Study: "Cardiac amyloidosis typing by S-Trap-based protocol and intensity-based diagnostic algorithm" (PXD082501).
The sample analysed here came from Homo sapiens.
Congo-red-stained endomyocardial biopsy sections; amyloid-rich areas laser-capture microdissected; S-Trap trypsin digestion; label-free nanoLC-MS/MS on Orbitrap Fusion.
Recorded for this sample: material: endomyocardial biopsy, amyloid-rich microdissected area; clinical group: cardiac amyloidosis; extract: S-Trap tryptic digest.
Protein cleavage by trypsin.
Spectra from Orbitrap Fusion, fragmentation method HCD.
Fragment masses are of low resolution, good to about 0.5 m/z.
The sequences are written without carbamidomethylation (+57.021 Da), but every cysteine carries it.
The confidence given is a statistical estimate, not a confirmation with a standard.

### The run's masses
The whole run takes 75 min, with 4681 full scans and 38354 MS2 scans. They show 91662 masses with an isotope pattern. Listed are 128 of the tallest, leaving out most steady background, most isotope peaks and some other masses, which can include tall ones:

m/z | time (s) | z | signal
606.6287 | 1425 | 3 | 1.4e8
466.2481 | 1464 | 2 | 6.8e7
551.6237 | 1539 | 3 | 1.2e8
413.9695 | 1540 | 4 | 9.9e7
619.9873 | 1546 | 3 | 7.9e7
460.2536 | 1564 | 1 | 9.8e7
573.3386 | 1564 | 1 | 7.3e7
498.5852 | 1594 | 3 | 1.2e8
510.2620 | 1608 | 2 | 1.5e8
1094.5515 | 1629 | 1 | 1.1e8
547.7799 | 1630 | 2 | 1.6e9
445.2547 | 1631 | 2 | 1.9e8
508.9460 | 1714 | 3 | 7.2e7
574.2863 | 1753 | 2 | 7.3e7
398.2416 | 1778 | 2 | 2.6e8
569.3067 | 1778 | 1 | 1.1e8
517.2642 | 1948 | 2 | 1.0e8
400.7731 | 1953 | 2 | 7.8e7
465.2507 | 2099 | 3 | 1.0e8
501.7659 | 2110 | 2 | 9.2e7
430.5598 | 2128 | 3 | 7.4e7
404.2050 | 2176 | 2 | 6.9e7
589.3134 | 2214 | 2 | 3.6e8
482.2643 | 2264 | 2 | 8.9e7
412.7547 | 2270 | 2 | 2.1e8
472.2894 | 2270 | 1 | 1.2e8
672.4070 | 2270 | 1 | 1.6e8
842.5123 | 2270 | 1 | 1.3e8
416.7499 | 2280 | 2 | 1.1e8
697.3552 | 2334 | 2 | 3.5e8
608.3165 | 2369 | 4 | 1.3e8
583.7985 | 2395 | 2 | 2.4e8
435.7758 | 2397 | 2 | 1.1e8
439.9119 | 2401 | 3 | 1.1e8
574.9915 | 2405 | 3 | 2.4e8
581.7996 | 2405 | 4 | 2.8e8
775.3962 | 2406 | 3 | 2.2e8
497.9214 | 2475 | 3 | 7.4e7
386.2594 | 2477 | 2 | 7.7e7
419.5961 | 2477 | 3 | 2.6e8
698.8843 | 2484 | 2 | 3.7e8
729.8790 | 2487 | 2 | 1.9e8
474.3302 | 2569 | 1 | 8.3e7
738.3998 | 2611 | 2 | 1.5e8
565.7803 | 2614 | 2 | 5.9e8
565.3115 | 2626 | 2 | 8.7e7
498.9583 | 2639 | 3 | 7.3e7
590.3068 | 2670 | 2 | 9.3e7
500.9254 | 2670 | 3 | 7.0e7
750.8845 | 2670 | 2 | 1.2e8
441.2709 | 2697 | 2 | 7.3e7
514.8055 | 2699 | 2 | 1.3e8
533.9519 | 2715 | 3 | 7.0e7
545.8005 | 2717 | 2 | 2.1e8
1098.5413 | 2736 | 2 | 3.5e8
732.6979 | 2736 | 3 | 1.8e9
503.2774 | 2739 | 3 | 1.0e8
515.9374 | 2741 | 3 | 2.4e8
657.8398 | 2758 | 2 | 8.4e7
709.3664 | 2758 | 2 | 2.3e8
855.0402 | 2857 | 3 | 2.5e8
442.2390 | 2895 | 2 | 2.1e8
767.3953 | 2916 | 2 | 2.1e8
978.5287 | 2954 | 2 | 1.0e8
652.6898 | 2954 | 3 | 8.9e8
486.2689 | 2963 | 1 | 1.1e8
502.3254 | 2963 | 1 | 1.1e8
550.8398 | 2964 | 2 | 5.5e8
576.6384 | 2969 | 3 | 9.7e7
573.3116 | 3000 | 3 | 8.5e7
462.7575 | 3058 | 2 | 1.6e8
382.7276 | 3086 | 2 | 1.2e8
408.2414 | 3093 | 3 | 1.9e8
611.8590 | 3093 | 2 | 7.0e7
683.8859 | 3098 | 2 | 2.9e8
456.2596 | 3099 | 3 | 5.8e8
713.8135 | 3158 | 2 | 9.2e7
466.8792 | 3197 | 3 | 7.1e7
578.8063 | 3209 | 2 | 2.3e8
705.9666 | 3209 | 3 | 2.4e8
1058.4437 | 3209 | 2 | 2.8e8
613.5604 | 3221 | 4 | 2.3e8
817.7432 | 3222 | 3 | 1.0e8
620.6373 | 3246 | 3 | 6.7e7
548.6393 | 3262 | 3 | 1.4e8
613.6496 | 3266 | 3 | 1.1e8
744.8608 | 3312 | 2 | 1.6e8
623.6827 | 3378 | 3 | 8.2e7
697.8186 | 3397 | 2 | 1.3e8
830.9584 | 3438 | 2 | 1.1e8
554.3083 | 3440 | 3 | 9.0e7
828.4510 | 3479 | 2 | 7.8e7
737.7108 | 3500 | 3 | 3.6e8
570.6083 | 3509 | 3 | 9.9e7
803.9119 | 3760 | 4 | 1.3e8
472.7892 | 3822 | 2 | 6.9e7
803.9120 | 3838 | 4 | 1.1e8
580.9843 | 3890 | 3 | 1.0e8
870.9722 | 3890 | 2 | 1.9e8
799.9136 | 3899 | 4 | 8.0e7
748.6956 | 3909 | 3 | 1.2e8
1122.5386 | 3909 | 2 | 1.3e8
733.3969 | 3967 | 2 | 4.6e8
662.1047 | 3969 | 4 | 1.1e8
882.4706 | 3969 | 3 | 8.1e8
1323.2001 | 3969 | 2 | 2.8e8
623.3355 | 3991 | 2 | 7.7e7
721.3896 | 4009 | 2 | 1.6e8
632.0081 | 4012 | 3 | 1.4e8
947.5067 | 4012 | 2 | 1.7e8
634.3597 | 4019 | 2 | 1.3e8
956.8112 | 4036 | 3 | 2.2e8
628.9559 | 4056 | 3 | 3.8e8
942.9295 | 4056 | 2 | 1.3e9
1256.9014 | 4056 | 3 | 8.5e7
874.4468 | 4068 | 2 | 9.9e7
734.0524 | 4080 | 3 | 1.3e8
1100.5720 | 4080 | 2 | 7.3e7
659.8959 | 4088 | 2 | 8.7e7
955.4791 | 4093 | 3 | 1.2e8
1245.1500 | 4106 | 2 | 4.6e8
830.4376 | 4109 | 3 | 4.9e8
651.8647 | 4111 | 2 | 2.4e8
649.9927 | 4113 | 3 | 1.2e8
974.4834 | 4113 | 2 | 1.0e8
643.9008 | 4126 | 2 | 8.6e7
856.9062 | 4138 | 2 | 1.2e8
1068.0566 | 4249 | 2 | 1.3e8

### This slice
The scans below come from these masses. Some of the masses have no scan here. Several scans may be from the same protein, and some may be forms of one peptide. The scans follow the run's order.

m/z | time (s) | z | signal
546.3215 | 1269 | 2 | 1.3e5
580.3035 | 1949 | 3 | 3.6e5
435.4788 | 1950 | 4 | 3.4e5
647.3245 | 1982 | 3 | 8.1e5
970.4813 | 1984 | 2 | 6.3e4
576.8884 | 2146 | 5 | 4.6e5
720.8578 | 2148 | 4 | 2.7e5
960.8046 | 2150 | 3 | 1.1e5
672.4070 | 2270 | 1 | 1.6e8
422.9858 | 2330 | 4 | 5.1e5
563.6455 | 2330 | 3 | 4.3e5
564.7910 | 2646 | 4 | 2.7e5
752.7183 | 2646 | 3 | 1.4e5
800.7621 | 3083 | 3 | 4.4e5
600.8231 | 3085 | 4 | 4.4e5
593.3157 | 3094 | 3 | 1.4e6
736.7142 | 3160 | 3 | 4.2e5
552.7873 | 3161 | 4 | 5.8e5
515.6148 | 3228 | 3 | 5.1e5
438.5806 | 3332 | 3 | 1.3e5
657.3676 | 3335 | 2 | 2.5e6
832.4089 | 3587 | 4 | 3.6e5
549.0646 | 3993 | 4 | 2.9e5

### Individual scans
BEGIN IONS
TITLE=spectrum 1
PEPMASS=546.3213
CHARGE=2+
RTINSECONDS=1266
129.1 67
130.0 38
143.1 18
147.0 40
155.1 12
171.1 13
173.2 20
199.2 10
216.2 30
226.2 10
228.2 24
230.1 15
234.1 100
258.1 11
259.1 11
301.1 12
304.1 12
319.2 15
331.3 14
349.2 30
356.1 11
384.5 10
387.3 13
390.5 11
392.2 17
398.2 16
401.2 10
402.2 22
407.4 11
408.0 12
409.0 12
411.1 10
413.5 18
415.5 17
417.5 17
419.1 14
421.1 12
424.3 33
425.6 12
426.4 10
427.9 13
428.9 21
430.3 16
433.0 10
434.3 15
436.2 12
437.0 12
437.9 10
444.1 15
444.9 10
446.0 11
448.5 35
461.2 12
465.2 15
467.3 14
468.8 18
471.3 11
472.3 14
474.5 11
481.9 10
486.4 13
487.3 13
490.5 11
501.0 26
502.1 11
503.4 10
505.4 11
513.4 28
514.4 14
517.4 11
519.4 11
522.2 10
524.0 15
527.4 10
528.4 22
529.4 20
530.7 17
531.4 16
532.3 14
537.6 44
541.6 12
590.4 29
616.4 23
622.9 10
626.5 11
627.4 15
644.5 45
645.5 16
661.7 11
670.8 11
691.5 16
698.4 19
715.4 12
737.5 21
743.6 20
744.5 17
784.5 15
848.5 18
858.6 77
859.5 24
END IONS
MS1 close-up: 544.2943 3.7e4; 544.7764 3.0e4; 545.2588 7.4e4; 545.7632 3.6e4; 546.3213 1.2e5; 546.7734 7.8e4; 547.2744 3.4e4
What it could be:
#1 K[Methyl]STVTIVDSK [85%]
Ion assignments: 129.1 y1-H2O; 147.0 y1; 230.1 b2; 234.1 y2; 331.3 b3; 349.2 y3; 430.3 b4; 448.5 y4; 531.4 b5; 537.6 precursor-H2O^2+; 626.5 b6-H2O; 627.4 b6-NH3; 644.5 b6; 645.5 b6 isotope; 743.6 b7; 858.6 b8; 859.5 b8 isotope

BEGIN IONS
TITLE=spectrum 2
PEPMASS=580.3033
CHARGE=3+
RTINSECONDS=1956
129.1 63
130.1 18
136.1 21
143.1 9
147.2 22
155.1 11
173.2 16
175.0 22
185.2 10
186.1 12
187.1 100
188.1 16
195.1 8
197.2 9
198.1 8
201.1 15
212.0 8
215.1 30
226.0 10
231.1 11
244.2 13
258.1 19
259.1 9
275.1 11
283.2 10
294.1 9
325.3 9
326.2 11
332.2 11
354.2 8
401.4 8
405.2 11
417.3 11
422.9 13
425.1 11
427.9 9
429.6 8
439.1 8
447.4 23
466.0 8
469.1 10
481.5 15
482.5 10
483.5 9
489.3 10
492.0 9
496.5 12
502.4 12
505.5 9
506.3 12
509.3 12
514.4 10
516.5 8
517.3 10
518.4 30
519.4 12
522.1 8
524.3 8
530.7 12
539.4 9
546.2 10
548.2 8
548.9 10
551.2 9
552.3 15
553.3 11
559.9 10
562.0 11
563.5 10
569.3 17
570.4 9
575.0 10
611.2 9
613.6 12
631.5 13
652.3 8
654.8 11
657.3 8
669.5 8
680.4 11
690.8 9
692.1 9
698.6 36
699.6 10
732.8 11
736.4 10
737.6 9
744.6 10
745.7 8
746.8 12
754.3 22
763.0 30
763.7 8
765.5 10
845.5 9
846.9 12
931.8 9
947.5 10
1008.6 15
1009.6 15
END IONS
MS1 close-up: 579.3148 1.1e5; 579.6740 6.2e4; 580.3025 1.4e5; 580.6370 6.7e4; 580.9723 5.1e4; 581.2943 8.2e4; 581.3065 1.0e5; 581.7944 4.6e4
What it could be:
#1 TLESGDKYDVIADGKK [99%]
Ion assignments: 129.1 y1-H2O; 136.1 imm Y; 147.2 y1; 187.1 a2; 197.2 b2-H2O; 215.1 b2; 326.2 b3-H2O; 332.2 y3; 447.4 y4; 466.0 y13^3+; 518.4 y5; 519.4 y5 isotope; 631.5 y6; 654.8 y12^2+; 698.6 y13^2+; 763.0 y14^2+; 845.5 y8; 1008.6 y9

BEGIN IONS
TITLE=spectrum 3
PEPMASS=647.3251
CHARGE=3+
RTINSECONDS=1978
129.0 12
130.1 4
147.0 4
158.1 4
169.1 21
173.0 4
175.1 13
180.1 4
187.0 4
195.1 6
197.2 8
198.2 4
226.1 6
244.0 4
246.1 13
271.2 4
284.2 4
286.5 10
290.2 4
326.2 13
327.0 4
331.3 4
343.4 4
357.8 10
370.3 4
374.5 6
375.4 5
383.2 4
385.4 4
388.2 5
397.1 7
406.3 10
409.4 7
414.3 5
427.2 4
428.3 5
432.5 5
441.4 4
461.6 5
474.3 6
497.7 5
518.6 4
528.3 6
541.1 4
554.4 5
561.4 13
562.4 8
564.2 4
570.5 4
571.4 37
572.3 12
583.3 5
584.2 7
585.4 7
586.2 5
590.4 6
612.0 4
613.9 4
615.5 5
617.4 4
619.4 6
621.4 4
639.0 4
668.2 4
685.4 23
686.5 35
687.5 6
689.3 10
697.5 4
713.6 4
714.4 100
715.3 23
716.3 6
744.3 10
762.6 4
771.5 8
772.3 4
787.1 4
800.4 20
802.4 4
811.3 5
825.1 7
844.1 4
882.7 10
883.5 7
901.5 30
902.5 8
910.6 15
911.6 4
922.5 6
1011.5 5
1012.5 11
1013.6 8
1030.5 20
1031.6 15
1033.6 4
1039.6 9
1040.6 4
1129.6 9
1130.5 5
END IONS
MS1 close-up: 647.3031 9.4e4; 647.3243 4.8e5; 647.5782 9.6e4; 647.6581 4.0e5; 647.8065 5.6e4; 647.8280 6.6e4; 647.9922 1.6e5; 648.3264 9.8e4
What it could be:
#1 NRVGTGEPVETDNPVEAR [99%]
Ion assignments: 175.1 y1; 246.1 y2; 271.2 b2; 286.5 y5^2+; 357.8 b7^2+; 370.3 b3; 406.3 b8^2+; 427.2 b4; 474.3 y4; 528.3 b5; 571.4 y5; 572.3 y5 isotope; 613.9 y11^2+; 685.4 y6; 686.5 a7; 714.4 b7; 715.3 b7 isotope; 800.4 y7; 901.5 y8; 902.5 y8 isotope; 910.6 b9; 911.6 b9 isotope; 1012.5 y9-H2O; 1013.6 y9-H2O isotope; 1030.5 y9; 1031.6 y9 isotope; 1039.6 b10; 1040.6 b10 isotope; 1129.6 y10; 1130.5 y10 isotope

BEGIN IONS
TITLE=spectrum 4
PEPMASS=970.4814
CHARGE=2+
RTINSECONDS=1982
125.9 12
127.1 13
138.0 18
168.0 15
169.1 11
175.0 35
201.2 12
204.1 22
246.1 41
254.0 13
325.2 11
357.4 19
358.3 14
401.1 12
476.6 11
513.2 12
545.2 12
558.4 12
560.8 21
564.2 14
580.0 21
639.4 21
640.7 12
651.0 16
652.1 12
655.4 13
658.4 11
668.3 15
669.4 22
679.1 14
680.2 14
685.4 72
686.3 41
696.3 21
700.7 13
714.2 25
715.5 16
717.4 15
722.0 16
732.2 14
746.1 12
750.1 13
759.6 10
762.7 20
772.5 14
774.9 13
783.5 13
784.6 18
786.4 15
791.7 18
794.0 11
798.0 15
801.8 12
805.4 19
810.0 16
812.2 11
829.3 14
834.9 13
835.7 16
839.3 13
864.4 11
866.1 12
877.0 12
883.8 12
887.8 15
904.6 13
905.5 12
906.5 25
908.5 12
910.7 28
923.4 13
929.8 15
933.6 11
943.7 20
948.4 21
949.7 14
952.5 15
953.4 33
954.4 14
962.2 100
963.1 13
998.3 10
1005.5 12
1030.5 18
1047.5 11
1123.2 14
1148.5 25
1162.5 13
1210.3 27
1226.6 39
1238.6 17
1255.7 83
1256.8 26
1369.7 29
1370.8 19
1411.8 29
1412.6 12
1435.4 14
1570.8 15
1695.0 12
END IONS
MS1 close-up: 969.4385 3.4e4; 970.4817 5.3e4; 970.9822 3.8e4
Same neutral mass as scan 3, in a different charge state and at about the same time. Shared peaks include scan 3's b7, y1, y2, y6 and y9.
What it could be:
#1 NRVGTGEPVETDNPVEAR [99%]
Ion assignments: 175.0 y1; 246.1 y2; 254.0 b2-NH3; 668.3 y6-NH3; 685.4 y6; 686.3 y6 isotope; 696.3 b7-H2O; 714.2 b7; 1030.5 y9; 1226.6 y11; 1238.6 b12-NH3; 1255.7 b12; 1256.8 b12 isotope; 1369.7 b13; 1370.8 b13 isotope; 1570.8 y15; 1695.0 b16

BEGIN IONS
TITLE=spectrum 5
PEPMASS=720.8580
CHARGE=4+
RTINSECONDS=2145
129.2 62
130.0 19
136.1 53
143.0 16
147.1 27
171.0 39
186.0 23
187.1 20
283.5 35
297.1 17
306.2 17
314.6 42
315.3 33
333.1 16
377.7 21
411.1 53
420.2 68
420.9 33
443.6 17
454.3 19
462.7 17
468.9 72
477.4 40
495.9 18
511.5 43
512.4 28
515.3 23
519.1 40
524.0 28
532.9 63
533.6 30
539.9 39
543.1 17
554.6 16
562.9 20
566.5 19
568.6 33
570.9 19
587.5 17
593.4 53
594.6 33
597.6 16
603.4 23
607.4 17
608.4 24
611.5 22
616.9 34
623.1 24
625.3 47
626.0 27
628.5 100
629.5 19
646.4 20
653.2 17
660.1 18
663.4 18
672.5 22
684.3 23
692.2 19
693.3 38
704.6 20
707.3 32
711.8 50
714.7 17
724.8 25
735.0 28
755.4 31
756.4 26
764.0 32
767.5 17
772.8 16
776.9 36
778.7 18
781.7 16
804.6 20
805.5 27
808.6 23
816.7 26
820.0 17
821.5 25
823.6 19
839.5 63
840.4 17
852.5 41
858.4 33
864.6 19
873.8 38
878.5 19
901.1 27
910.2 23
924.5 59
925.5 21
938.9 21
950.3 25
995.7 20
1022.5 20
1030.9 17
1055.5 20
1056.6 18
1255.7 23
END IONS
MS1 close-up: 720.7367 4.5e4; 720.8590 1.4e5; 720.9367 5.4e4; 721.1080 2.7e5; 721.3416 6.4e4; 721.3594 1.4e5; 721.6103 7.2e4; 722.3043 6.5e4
What it could be:
#1 IRDAHLDDQANYNVSLTN[Deamidated]HRGENVK [90%]
#2 IRDAHLDDQANYNVSLTNHRGEN[Deamidated]VK [5%]
Same sequence; the site is what is uncertain.
Ion assignments for the first candidate: 129.2 y1-H2O; 136.1 imm Y; 147.1 y1; 420.2 y7^2+; 468.9 b8^2+; 532.9 b9^2+; 593.4 b5; 625.3 b11^2+; 628.5 y11^2+; 735.0 y13^2+; 764.0 b13^2+; 816.7 y14^2+; 821.5 b7 or y7-H2O; 839.5 y7; 840.4 y7 isotope; 873.8 y15^2+; 1055.5 y9; 1255.7 y11

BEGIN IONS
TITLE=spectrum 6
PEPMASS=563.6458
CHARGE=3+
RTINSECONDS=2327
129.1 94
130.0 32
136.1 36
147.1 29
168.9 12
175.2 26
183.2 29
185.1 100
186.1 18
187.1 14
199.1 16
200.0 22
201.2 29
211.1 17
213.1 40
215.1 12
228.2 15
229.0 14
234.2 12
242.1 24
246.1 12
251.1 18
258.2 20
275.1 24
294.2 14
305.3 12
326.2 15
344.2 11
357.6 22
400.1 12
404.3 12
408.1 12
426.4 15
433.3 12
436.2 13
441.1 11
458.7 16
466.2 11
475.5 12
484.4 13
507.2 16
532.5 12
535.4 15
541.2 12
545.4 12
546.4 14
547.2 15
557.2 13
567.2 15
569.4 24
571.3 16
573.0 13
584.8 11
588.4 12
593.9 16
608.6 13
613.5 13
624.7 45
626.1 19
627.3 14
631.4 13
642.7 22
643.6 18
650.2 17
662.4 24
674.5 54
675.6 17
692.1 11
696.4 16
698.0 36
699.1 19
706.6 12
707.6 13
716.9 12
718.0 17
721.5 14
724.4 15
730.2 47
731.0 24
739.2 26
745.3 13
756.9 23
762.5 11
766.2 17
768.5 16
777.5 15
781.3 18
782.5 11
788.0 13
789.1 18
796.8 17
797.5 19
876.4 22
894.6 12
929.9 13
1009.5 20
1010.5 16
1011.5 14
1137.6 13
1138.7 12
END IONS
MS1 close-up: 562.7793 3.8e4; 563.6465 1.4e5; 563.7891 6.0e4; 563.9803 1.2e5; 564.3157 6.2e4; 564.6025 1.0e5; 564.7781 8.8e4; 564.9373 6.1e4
What it could be:
#1 IVEPLKDIETM[Oxidation]EKK [99%]
Ion assignments: 129.1 y1-H2O; 147.1 y1; 185.1 a2; 213.1 b2; 275.1 y2; 404.3 y3; 569.4 y9^2+; 626.1 y10^2+; 674.5 y11^2+; 781.3 y6; 782.5 y6 isotope; 894.6 y7; 1009.5 y8; 1010.5 y8 isotope; 1137.6 y9

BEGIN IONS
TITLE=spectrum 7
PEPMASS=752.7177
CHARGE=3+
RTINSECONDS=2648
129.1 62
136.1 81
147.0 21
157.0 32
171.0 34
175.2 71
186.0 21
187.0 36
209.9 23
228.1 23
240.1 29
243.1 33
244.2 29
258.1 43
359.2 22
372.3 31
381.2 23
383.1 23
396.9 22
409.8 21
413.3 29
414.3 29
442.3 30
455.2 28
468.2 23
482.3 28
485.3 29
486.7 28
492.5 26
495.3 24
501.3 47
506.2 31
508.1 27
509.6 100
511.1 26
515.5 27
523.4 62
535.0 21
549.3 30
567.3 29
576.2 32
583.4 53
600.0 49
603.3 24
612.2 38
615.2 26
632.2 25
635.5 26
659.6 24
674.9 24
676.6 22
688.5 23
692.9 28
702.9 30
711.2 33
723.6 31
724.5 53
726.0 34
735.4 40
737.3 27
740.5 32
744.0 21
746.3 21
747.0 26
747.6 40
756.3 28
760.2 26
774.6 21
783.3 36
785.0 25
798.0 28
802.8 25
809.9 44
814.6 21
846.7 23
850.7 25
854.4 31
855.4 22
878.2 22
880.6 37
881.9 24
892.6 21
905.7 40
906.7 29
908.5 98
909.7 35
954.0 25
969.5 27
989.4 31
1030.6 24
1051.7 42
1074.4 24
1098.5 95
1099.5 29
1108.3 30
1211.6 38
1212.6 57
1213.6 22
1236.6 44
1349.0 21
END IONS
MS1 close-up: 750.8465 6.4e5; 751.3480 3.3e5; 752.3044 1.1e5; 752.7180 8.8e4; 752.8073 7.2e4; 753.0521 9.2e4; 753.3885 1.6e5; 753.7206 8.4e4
What it could be:
#1 RILVIQNAHLEDAGNYNCR [99%]
Ion assignments: 129.1 a1; 136.1 imm Y; 175.2 y1; 482.3 b4; 485.3 y8^2+; 523.4 b9^2+; 612.2 y4; 674.9 y11^2+; 692.9 b12-H2O^2+; 723.6 b6; 737.3 b13^2+; 747.0 precursor-H2O^3+; 783.3 y6; 854.4 y7; 908.5 b8; 909.7 b8 isotope; 969.5 y8; 1098.5 y9; 1099.5 y9 isotope; 1211.6 y10

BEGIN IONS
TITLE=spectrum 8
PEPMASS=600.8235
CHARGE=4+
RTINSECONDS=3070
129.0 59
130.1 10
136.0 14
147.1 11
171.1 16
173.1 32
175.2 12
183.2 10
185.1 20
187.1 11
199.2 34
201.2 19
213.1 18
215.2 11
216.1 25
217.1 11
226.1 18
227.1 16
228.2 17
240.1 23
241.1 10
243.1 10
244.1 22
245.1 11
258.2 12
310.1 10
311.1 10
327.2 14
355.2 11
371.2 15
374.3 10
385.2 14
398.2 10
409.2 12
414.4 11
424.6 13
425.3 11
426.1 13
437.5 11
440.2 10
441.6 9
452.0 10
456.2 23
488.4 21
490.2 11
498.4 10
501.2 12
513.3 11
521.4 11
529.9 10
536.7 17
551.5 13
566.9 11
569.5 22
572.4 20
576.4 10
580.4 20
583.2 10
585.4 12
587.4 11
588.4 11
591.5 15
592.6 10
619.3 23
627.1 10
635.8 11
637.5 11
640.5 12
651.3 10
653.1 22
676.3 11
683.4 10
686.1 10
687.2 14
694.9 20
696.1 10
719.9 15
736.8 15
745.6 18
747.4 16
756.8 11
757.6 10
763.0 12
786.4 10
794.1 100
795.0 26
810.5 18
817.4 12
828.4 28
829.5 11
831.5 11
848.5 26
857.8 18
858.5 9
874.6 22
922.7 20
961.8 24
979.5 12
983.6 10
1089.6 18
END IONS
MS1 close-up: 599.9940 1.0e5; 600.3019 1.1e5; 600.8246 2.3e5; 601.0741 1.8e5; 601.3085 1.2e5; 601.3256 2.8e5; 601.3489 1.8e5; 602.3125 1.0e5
What it could be:
#1 NETVIEKPTDALQITKEEVSR [99%]
Ion assignments: 173.1 b3^2+; 175.2 y1; 216.1 a2; 226.1 b2-H2O; 244.1 b2; 327.2 b3-H2O; 490.2 y4; 619.3 y5; 637.5 y11^2+; 694.9 y12^2+; 745.6 y13^2+; 747.4 y6; 794.1 y14^2+; 848.5 y7; 922.7 y16^2+; 1089.6 y9

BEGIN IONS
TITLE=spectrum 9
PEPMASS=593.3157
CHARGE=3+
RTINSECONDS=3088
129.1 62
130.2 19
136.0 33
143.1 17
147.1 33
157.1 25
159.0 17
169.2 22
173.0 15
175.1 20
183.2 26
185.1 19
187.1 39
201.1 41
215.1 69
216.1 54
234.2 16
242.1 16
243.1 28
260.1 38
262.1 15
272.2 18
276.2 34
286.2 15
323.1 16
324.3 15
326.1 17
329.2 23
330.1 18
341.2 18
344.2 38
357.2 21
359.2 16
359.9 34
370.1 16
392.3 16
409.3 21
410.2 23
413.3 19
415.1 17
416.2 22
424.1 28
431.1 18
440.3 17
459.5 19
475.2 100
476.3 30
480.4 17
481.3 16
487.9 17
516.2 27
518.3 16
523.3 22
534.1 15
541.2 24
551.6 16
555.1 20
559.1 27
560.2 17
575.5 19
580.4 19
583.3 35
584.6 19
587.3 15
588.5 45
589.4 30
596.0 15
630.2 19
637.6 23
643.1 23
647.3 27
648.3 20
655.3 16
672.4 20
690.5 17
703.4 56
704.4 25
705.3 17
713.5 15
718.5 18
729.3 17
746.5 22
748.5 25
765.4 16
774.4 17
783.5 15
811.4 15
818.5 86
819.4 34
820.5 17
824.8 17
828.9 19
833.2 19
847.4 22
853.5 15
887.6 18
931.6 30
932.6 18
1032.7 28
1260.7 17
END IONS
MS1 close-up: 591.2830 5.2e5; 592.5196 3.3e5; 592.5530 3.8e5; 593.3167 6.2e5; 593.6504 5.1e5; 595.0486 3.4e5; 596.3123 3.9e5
What it could be:
#1 LEM[Oxidation]KEVTLDDISQIK [99%]
Ion assignments: 129.1 y1-H2O; 147.1 y1; 215.1 a2; 243.1 b2; 260.1 y2; 475.2 y4; 476.3 y4 isotope; 518.3 b4; 588.5 y5; 596.0 b10^2+; 647.3 b5; 703.4 y6; 704.4 y6 isotope; 729.3 b6-NH3; 746.5 b6; 818.5 y7; 819.4 y7 isotope; 833.2 y14^2+; 847.4 b7; 931.6 y8; 932.6 y8 isotope; 1032.7 y9; 1260.7 y11

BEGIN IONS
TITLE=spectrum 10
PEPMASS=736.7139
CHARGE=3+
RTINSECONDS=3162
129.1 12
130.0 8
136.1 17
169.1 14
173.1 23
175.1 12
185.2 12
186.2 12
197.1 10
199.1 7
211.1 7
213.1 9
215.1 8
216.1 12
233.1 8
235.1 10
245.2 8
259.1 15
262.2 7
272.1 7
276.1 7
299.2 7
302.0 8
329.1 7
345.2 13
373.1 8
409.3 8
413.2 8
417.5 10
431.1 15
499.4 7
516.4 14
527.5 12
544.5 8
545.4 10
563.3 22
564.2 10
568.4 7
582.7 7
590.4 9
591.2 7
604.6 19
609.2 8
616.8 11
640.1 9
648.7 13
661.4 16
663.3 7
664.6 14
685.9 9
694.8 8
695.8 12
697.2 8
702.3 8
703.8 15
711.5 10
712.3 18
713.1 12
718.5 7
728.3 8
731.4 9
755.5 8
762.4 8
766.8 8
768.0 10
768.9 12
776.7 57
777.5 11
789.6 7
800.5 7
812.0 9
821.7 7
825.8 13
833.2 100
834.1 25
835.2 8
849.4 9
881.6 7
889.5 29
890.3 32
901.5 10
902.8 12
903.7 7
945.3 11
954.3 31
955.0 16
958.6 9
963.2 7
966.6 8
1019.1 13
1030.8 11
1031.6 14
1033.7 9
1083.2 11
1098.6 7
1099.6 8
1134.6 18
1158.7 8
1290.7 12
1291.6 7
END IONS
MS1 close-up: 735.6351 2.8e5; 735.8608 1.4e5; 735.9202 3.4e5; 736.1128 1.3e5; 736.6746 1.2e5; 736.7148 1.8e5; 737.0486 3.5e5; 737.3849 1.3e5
What it could be:
#1 GDEEIIETGRYEILTEGRK [99%]
Ion assignments: 129.1 y1-H2O; 136.1 imm Y; 173.1 b2; 245.2 y4^2+; 302.0 b3; 413.2 b4-H2O; 431.1 b4; 590.4 y5; 661.4 y11^2+; 776.7 y13^2+; 833.2 y14^2+; 889.5 y15^2+; 954.3 y16^2+; 1031.6 b18^2+

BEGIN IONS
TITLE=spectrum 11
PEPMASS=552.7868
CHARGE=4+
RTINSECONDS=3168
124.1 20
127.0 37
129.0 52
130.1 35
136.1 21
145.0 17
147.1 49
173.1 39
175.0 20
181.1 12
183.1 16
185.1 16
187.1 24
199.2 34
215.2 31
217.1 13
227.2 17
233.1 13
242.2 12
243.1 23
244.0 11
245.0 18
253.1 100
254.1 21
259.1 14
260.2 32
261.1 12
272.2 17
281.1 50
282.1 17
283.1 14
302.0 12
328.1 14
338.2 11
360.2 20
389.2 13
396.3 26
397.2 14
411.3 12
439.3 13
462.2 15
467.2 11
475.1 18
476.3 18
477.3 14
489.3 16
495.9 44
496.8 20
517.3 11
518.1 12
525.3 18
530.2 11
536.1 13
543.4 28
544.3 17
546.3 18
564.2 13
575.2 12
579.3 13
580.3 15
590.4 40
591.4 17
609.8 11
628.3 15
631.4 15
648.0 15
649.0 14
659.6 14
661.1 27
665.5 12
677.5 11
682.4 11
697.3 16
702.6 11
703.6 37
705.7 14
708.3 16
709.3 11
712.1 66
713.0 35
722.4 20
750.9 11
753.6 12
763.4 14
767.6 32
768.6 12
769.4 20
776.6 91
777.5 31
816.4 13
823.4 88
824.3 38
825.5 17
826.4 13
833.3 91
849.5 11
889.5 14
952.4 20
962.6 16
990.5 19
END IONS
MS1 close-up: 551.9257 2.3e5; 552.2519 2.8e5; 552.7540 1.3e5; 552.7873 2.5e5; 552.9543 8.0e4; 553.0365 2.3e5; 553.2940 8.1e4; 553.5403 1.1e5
Same neutral mass as scan 10, in a different charge state and at about the same time. Recurring here: scan 10's b2, b3, y5, y13^2+, y14^2+ and y15^2+.
What it could be:
#1 GDEEIIETGRYEILTEGRK [99%]
Ion assignments: 136.1 imm Y; 147.1 y1; 173.1 b2; 302.0 b3; 360.2 y3; 489.3 y4; 590.4 y5; 591.4 y5 isotope; 703.6 y6; 712.1 y12^2+; 753.6 b13^2+; 776.6 y13^2+; 816.4 y7; 833.3 y14^2+; 889.5 y15^2+

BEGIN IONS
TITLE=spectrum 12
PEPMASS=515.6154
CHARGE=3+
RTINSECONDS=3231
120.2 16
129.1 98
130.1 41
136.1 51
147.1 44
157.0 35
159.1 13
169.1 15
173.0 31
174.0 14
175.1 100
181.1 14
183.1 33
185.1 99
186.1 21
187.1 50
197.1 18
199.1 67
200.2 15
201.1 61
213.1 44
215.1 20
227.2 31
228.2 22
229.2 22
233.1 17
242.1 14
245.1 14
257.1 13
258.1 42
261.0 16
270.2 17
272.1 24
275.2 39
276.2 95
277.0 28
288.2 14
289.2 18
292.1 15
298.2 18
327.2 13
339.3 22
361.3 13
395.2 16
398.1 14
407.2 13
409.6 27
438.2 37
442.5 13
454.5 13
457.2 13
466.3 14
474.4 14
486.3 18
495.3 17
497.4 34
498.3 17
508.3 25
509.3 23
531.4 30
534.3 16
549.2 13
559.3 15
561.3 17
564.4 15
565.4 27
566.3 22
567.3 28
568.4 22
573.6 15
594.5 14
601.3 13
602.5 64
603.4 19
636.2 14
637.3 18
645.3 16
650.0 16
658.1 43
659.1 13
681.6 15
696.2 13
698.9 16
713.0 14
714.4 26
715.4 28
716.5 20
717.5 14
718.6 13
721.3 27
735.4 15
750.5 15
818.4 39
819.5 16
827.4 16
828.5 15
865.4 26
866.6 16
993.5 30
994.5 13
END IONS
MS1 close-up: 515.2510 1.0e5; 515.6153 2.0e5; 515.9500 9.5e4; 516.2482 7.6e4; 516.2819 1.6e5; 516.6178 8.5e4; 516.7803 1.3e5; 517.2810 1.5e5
Compared with scan 6, this peptide measures about 144.09 Da lighter. The peaks in common include scan 6's b2 and y1. Moved by the same mass, divided by the ion's charge: scan 6's y6 to 637.3 (y5 here), y7 to 750.5 (y6 here), y8 to 865.4 (y7 here), y9 to 993.5 (y8 here), y9^2+ to 497.4 (y8^2+ here).
What it could be:
#1 IVEPLKDIETMEK [99%]
Ion assignments: 129.1 y1-H2O; 147.1 y1; 185.1 a2; 213.1 b2; 276.2 y2; 398.1 b7^2+; 407.2 y3; 497.4 y8^2+; 508.3 y4; 534.3 b5-H2O; 602.5 y10^2+; 637.3 y5; 750.5 y6; 865.4 y7; 993.5 y8; 994.5 y8 isotope

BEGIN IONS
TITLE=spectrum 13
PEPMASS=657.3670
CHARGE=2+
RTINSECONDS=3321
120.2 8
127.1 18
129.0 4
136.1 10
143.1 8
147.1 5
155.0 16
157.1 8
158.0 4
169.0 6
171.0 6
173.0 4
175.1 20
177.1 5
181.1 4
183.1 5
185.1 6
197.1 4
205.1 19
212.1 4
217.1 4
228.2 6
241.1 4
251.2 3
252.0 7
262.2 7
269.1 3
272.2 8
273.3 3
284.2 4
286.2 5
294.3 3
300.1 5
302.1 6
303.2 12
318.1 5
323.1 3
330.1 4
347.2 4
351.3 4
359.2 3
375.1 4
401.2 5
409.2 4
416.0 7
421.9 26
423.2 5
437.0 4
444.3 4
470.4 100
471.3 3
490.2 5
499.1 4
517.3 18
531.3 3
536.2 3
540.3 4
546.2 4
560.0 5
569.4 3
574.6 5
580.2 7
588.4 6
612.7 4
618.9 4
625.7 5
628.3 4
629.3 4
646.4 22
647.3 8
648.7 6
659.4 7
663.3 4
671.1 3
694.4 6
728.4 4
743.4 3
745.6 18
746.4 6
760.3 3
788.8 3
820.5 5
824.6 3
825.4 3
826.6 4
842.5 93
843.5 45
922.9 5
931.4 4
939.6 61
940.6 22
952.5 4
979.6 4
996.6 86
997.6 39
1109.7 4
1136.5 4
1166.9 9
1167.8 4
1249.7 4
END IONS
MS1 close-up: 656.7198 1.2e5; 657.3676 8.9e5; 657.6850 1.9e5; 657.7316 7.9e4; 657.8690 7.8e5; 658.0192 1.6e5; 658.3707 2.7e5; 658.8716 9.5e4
What it could be:
#1 FGIGPPVETIQR [99%]
Ion assignments: 157.1 y1-H2O; 175.1 y1; 177.1 a2; 205.1 b2; 286.2 y2-NH3; 300.1 b3-H2O; 303.2 y2; 318.1 b3; 347.2 a4; 375.1 b4; 421.9 y7^2+; 444.3 a5; 470.4 y8^2+; 517.3 y4; 569.4 b6; 646.4 y5; 647.3 y5 isotope; 745.6 y6; 746.4 y6 isotope; 824.6 y7-H2O; 842.5 y7; 843.5 y7 isotope; 939.6 y8; 940.6 y8 isotope; 996.6 y9; 997.6 y9 isotope; 1109.7 y10

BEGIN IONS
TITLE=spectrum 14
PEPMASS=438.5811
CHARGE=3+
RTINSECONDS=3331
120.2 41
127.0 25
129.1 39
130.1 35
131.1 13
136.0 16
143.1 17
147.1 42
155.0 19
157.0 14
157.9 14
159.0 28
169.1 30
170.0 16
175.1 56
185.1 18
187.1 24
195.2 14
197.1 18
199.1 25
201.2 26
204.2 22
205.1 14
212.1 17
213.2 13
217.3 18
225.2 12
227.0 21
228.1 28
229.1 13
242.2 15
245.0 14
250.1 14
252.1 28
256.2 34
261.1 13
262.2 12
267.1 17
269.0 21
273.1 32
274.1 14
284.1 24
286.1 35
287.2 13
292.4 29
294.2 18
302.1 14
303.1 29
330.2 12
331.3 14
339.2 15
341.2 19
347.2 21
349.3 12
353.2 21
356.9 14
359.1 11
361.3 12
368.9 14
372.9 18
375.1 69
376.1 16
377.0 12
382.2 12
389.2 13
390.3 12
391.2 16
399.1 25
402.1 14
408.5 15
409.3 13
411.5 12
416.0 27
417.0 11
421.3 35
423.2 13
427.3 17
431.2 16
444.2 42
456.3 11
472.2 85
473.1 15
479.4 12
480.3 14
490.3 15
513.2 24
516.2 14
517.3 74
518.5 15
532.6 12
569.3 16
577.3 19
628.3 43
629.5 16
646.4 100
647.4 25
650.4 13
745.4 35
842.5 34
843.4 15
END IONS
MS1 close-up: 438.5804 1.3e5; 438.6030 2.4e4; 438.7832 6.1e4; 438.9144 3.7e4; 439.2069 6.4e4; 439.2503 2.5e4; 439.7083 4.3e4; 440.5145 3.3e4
The same neutral mass as scan 13, in a different charge state and at about the same time. The peaks in common include that scan's b4, b6, y1, y2, y4, y5, y6 and y7.
What it could be:
#1 FGIGPPVETIQR [99%]
Ion assignments: 157.0 y1-H2O; 175.1 y1; 303.1 y2; 375.1 b4; 376.1 b4 isotope; 472.2 b5; 473.1 b5 isotope; 517.3 y4; 518.5 y4 isotope; 569.3 b6; 646.4 y5; 647.4 y5 isotope; 745.4 y6; 842.5 y7; 843.4 y7 isotope

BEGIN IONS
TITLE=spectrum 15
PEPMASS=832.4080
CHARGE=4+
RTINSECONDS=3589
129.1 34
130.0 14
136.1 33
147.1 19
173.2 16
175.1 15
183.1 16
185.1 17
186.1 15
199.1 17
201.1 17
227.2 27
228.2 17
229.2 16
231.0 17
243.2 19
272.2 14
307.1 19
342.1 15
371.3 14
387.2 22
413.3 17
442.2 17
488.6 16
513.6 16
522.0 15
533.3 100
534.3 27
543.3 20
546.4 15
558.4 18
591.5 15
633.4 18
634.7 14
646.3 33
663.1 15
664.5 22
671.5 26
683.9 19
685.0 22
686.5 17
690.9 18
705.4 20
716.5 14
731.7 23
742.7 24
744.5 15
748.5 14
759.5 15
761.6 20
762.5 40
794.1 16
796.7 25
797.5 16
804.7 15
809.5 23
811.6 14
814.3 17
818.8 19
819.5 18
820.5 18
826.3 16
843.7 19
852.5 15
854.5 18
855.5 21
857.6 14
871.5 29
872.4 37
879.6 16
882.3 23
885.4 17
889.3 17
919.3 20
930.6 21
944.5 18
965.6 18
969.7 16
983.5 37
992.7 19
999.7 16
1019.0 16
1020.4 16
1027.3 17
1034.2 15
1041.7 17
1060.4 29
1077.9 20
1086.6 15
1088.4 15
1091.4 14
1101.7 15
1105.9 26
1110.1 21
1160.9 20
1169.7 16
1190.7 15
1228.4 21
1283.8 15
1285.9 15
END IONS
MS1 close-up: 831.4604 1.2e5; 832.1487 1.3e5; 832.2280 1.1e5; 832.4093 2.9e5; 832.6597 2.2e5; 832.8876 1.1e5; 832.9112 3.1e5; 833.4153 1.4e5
What it could be:
#1 AM[Oxidation]KDGVHDIPEDAQLETAENSSVIIIPECK via the M+1 peak [85%]
#2 AMKDGVHDIP[Oxidation]EDAQLETAENSSVIIIPECK via the M+1 peak [5%]
Same sequence; the site is what is uncertain.
Ion assignments for the first candidate: 129.1 y1-H2O; 147.1 y1; 307.1 y2; 533.3 y4; 534.3 y4 isotope; 646.3 y5; 759.5 y6; 762.5 b14^2+; 854.5 y7-H2O; 855.5 y7-NH3; 872.4 y7; 969.7 b18^2+; 983.5 b9; 1034.2 b19^2+

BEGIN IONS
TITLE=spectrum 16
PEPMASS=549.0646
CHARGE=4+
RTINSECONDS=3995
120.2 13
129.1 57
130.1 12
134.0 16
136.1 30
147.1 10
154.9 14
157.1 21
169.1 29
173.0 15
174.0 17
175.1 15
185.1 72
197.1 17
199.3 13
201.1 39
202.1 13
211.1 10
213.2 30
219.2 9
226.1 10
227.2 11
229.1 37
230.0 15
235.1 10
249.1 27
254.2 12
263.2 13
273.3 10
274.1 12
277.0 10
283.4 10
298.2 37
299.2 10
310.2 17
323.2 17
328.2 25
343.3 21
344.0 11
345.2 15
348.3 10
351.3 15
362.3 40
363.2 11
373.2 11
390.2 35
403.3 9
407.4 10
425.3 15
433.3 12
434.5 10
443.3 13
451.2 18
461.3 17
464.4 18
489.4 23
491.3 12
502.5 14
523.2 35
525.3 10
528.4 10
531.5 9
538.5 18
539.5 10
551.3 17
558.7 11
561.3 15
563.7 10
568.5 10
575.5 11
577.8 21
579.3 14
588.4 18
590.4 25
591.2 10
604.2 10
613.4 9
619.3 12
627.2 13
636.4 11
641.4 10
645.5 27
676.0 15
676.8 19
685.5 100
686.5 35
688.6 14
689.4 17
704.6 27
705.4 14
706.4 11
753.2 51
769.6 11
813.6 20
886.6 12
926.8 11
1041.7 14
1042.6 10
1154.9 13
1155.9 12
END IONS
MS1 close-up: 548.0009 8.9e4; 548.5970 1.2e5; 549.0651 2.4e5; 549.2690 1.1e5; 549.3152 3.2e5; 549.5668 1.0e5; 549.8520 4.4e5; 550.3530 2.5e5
What it could be:
#1 VEVFDVPGPVLDLKPVVTNR [99%]
Ion assignments: 120.2 imm F; 201.1 a2; 229.1 b2; 310.2 b3-H2O; 328.2 b3; 390.2 y3; 489.4 y4; 588.4 y5; 590.4 b5; 591.2 b5 isotope; 676.0 y12^2+; 685.5 y6; 686.5 y6 isotope; 689.4 b6; 704.6 y13^2+; 753.2 y14^2+; 813.6 y7; 926.8 y8; 1041.7 y9; 1042.6 y9 isotope

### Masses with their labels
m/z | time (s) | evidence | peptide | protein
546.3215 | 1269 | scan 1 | K[Methyl]STVTIVDSK | TTN
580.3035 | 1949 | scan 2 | TLESGDKYDVIADGKK | TTN
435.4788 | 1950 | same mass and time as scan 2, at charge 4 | TLESGDKYDVIADGKK | TTN
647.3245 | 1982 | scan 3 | NRVGTGEPVETDNPVEAR | TTN
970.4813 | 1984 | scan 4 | NRVGTGEPVETDNPVEAR | TTN
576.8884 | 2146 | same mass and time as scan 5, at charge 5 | IRDAHLDDQANYNVSLTN[Deamidated]HRGENVK (site uncertain) | TTN
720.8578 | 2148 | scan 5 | IRDAHLDDQANYNVSLTN[Deamidated]HRGENVK (site uncertain) | TTN
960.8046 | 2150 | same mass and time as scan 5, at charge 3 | IRDAHLDDQANYNVSLTN[Deamidated]HRGENVK (site uncertain) | TTN
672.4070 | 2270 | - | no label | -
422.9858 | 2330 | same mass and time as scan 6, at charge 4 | IVEPLKDIETM[Oxidation]EKK | TTN
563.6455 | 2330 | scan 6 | IVEPLKDIETM[Oxidation]EKK | TTN
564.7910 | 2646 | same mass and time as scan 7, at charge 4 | RILVIQNAHLEDAGNYNCR | TTN
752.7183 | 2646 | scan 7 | RILVIQNAHLEDAGNYNCR | TTN
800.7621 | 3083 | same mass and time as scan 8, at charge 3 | NETVIEKPTDALQITKEEVSR | TTN
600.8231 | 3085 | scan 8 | NETVIEKPTDALQITKEEVSR | TTN
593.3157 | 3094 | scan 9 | LEM[Oxidation]KEVTLDDISQIK | TTN
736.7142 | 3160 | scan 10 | GDEEIIETGRYEILTEGRK | TTN
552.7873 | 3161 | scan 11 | GDEEIIETGRYEILTEGRK | TTN
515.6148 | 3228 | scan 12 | IVEPLKDIETMEK | TTN
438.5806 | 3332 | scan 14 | FGIGPPVETIQR | TTN
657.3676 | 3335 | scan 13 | FGIGPPVETIQR | TTN
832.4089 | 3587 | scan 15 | AM[Oxidation]KDGVHDIPEDAQLETAENSSVIIIPECK via the M+1 peak (site uncertain) | TTN
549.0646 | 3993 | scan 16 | VEVFDVPGPVLDLKPVVTNR | TTN

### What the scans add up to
- Scans 1, 2, 3, 4, 5, 6, 7, 8, 9, 10, 11, 12, 13, 14, 15 and 16: 13 peptides of Titin (TTN, Q8WZ42). These scans cover residues 12557-12571, 13425-13462, 13517-13532, 13625-13649, 13663-13676, 14095-14112, 14672-14681, 16118-16137, 16362-16382, 16780-16809 and 16918-16929 of its 34350 residues.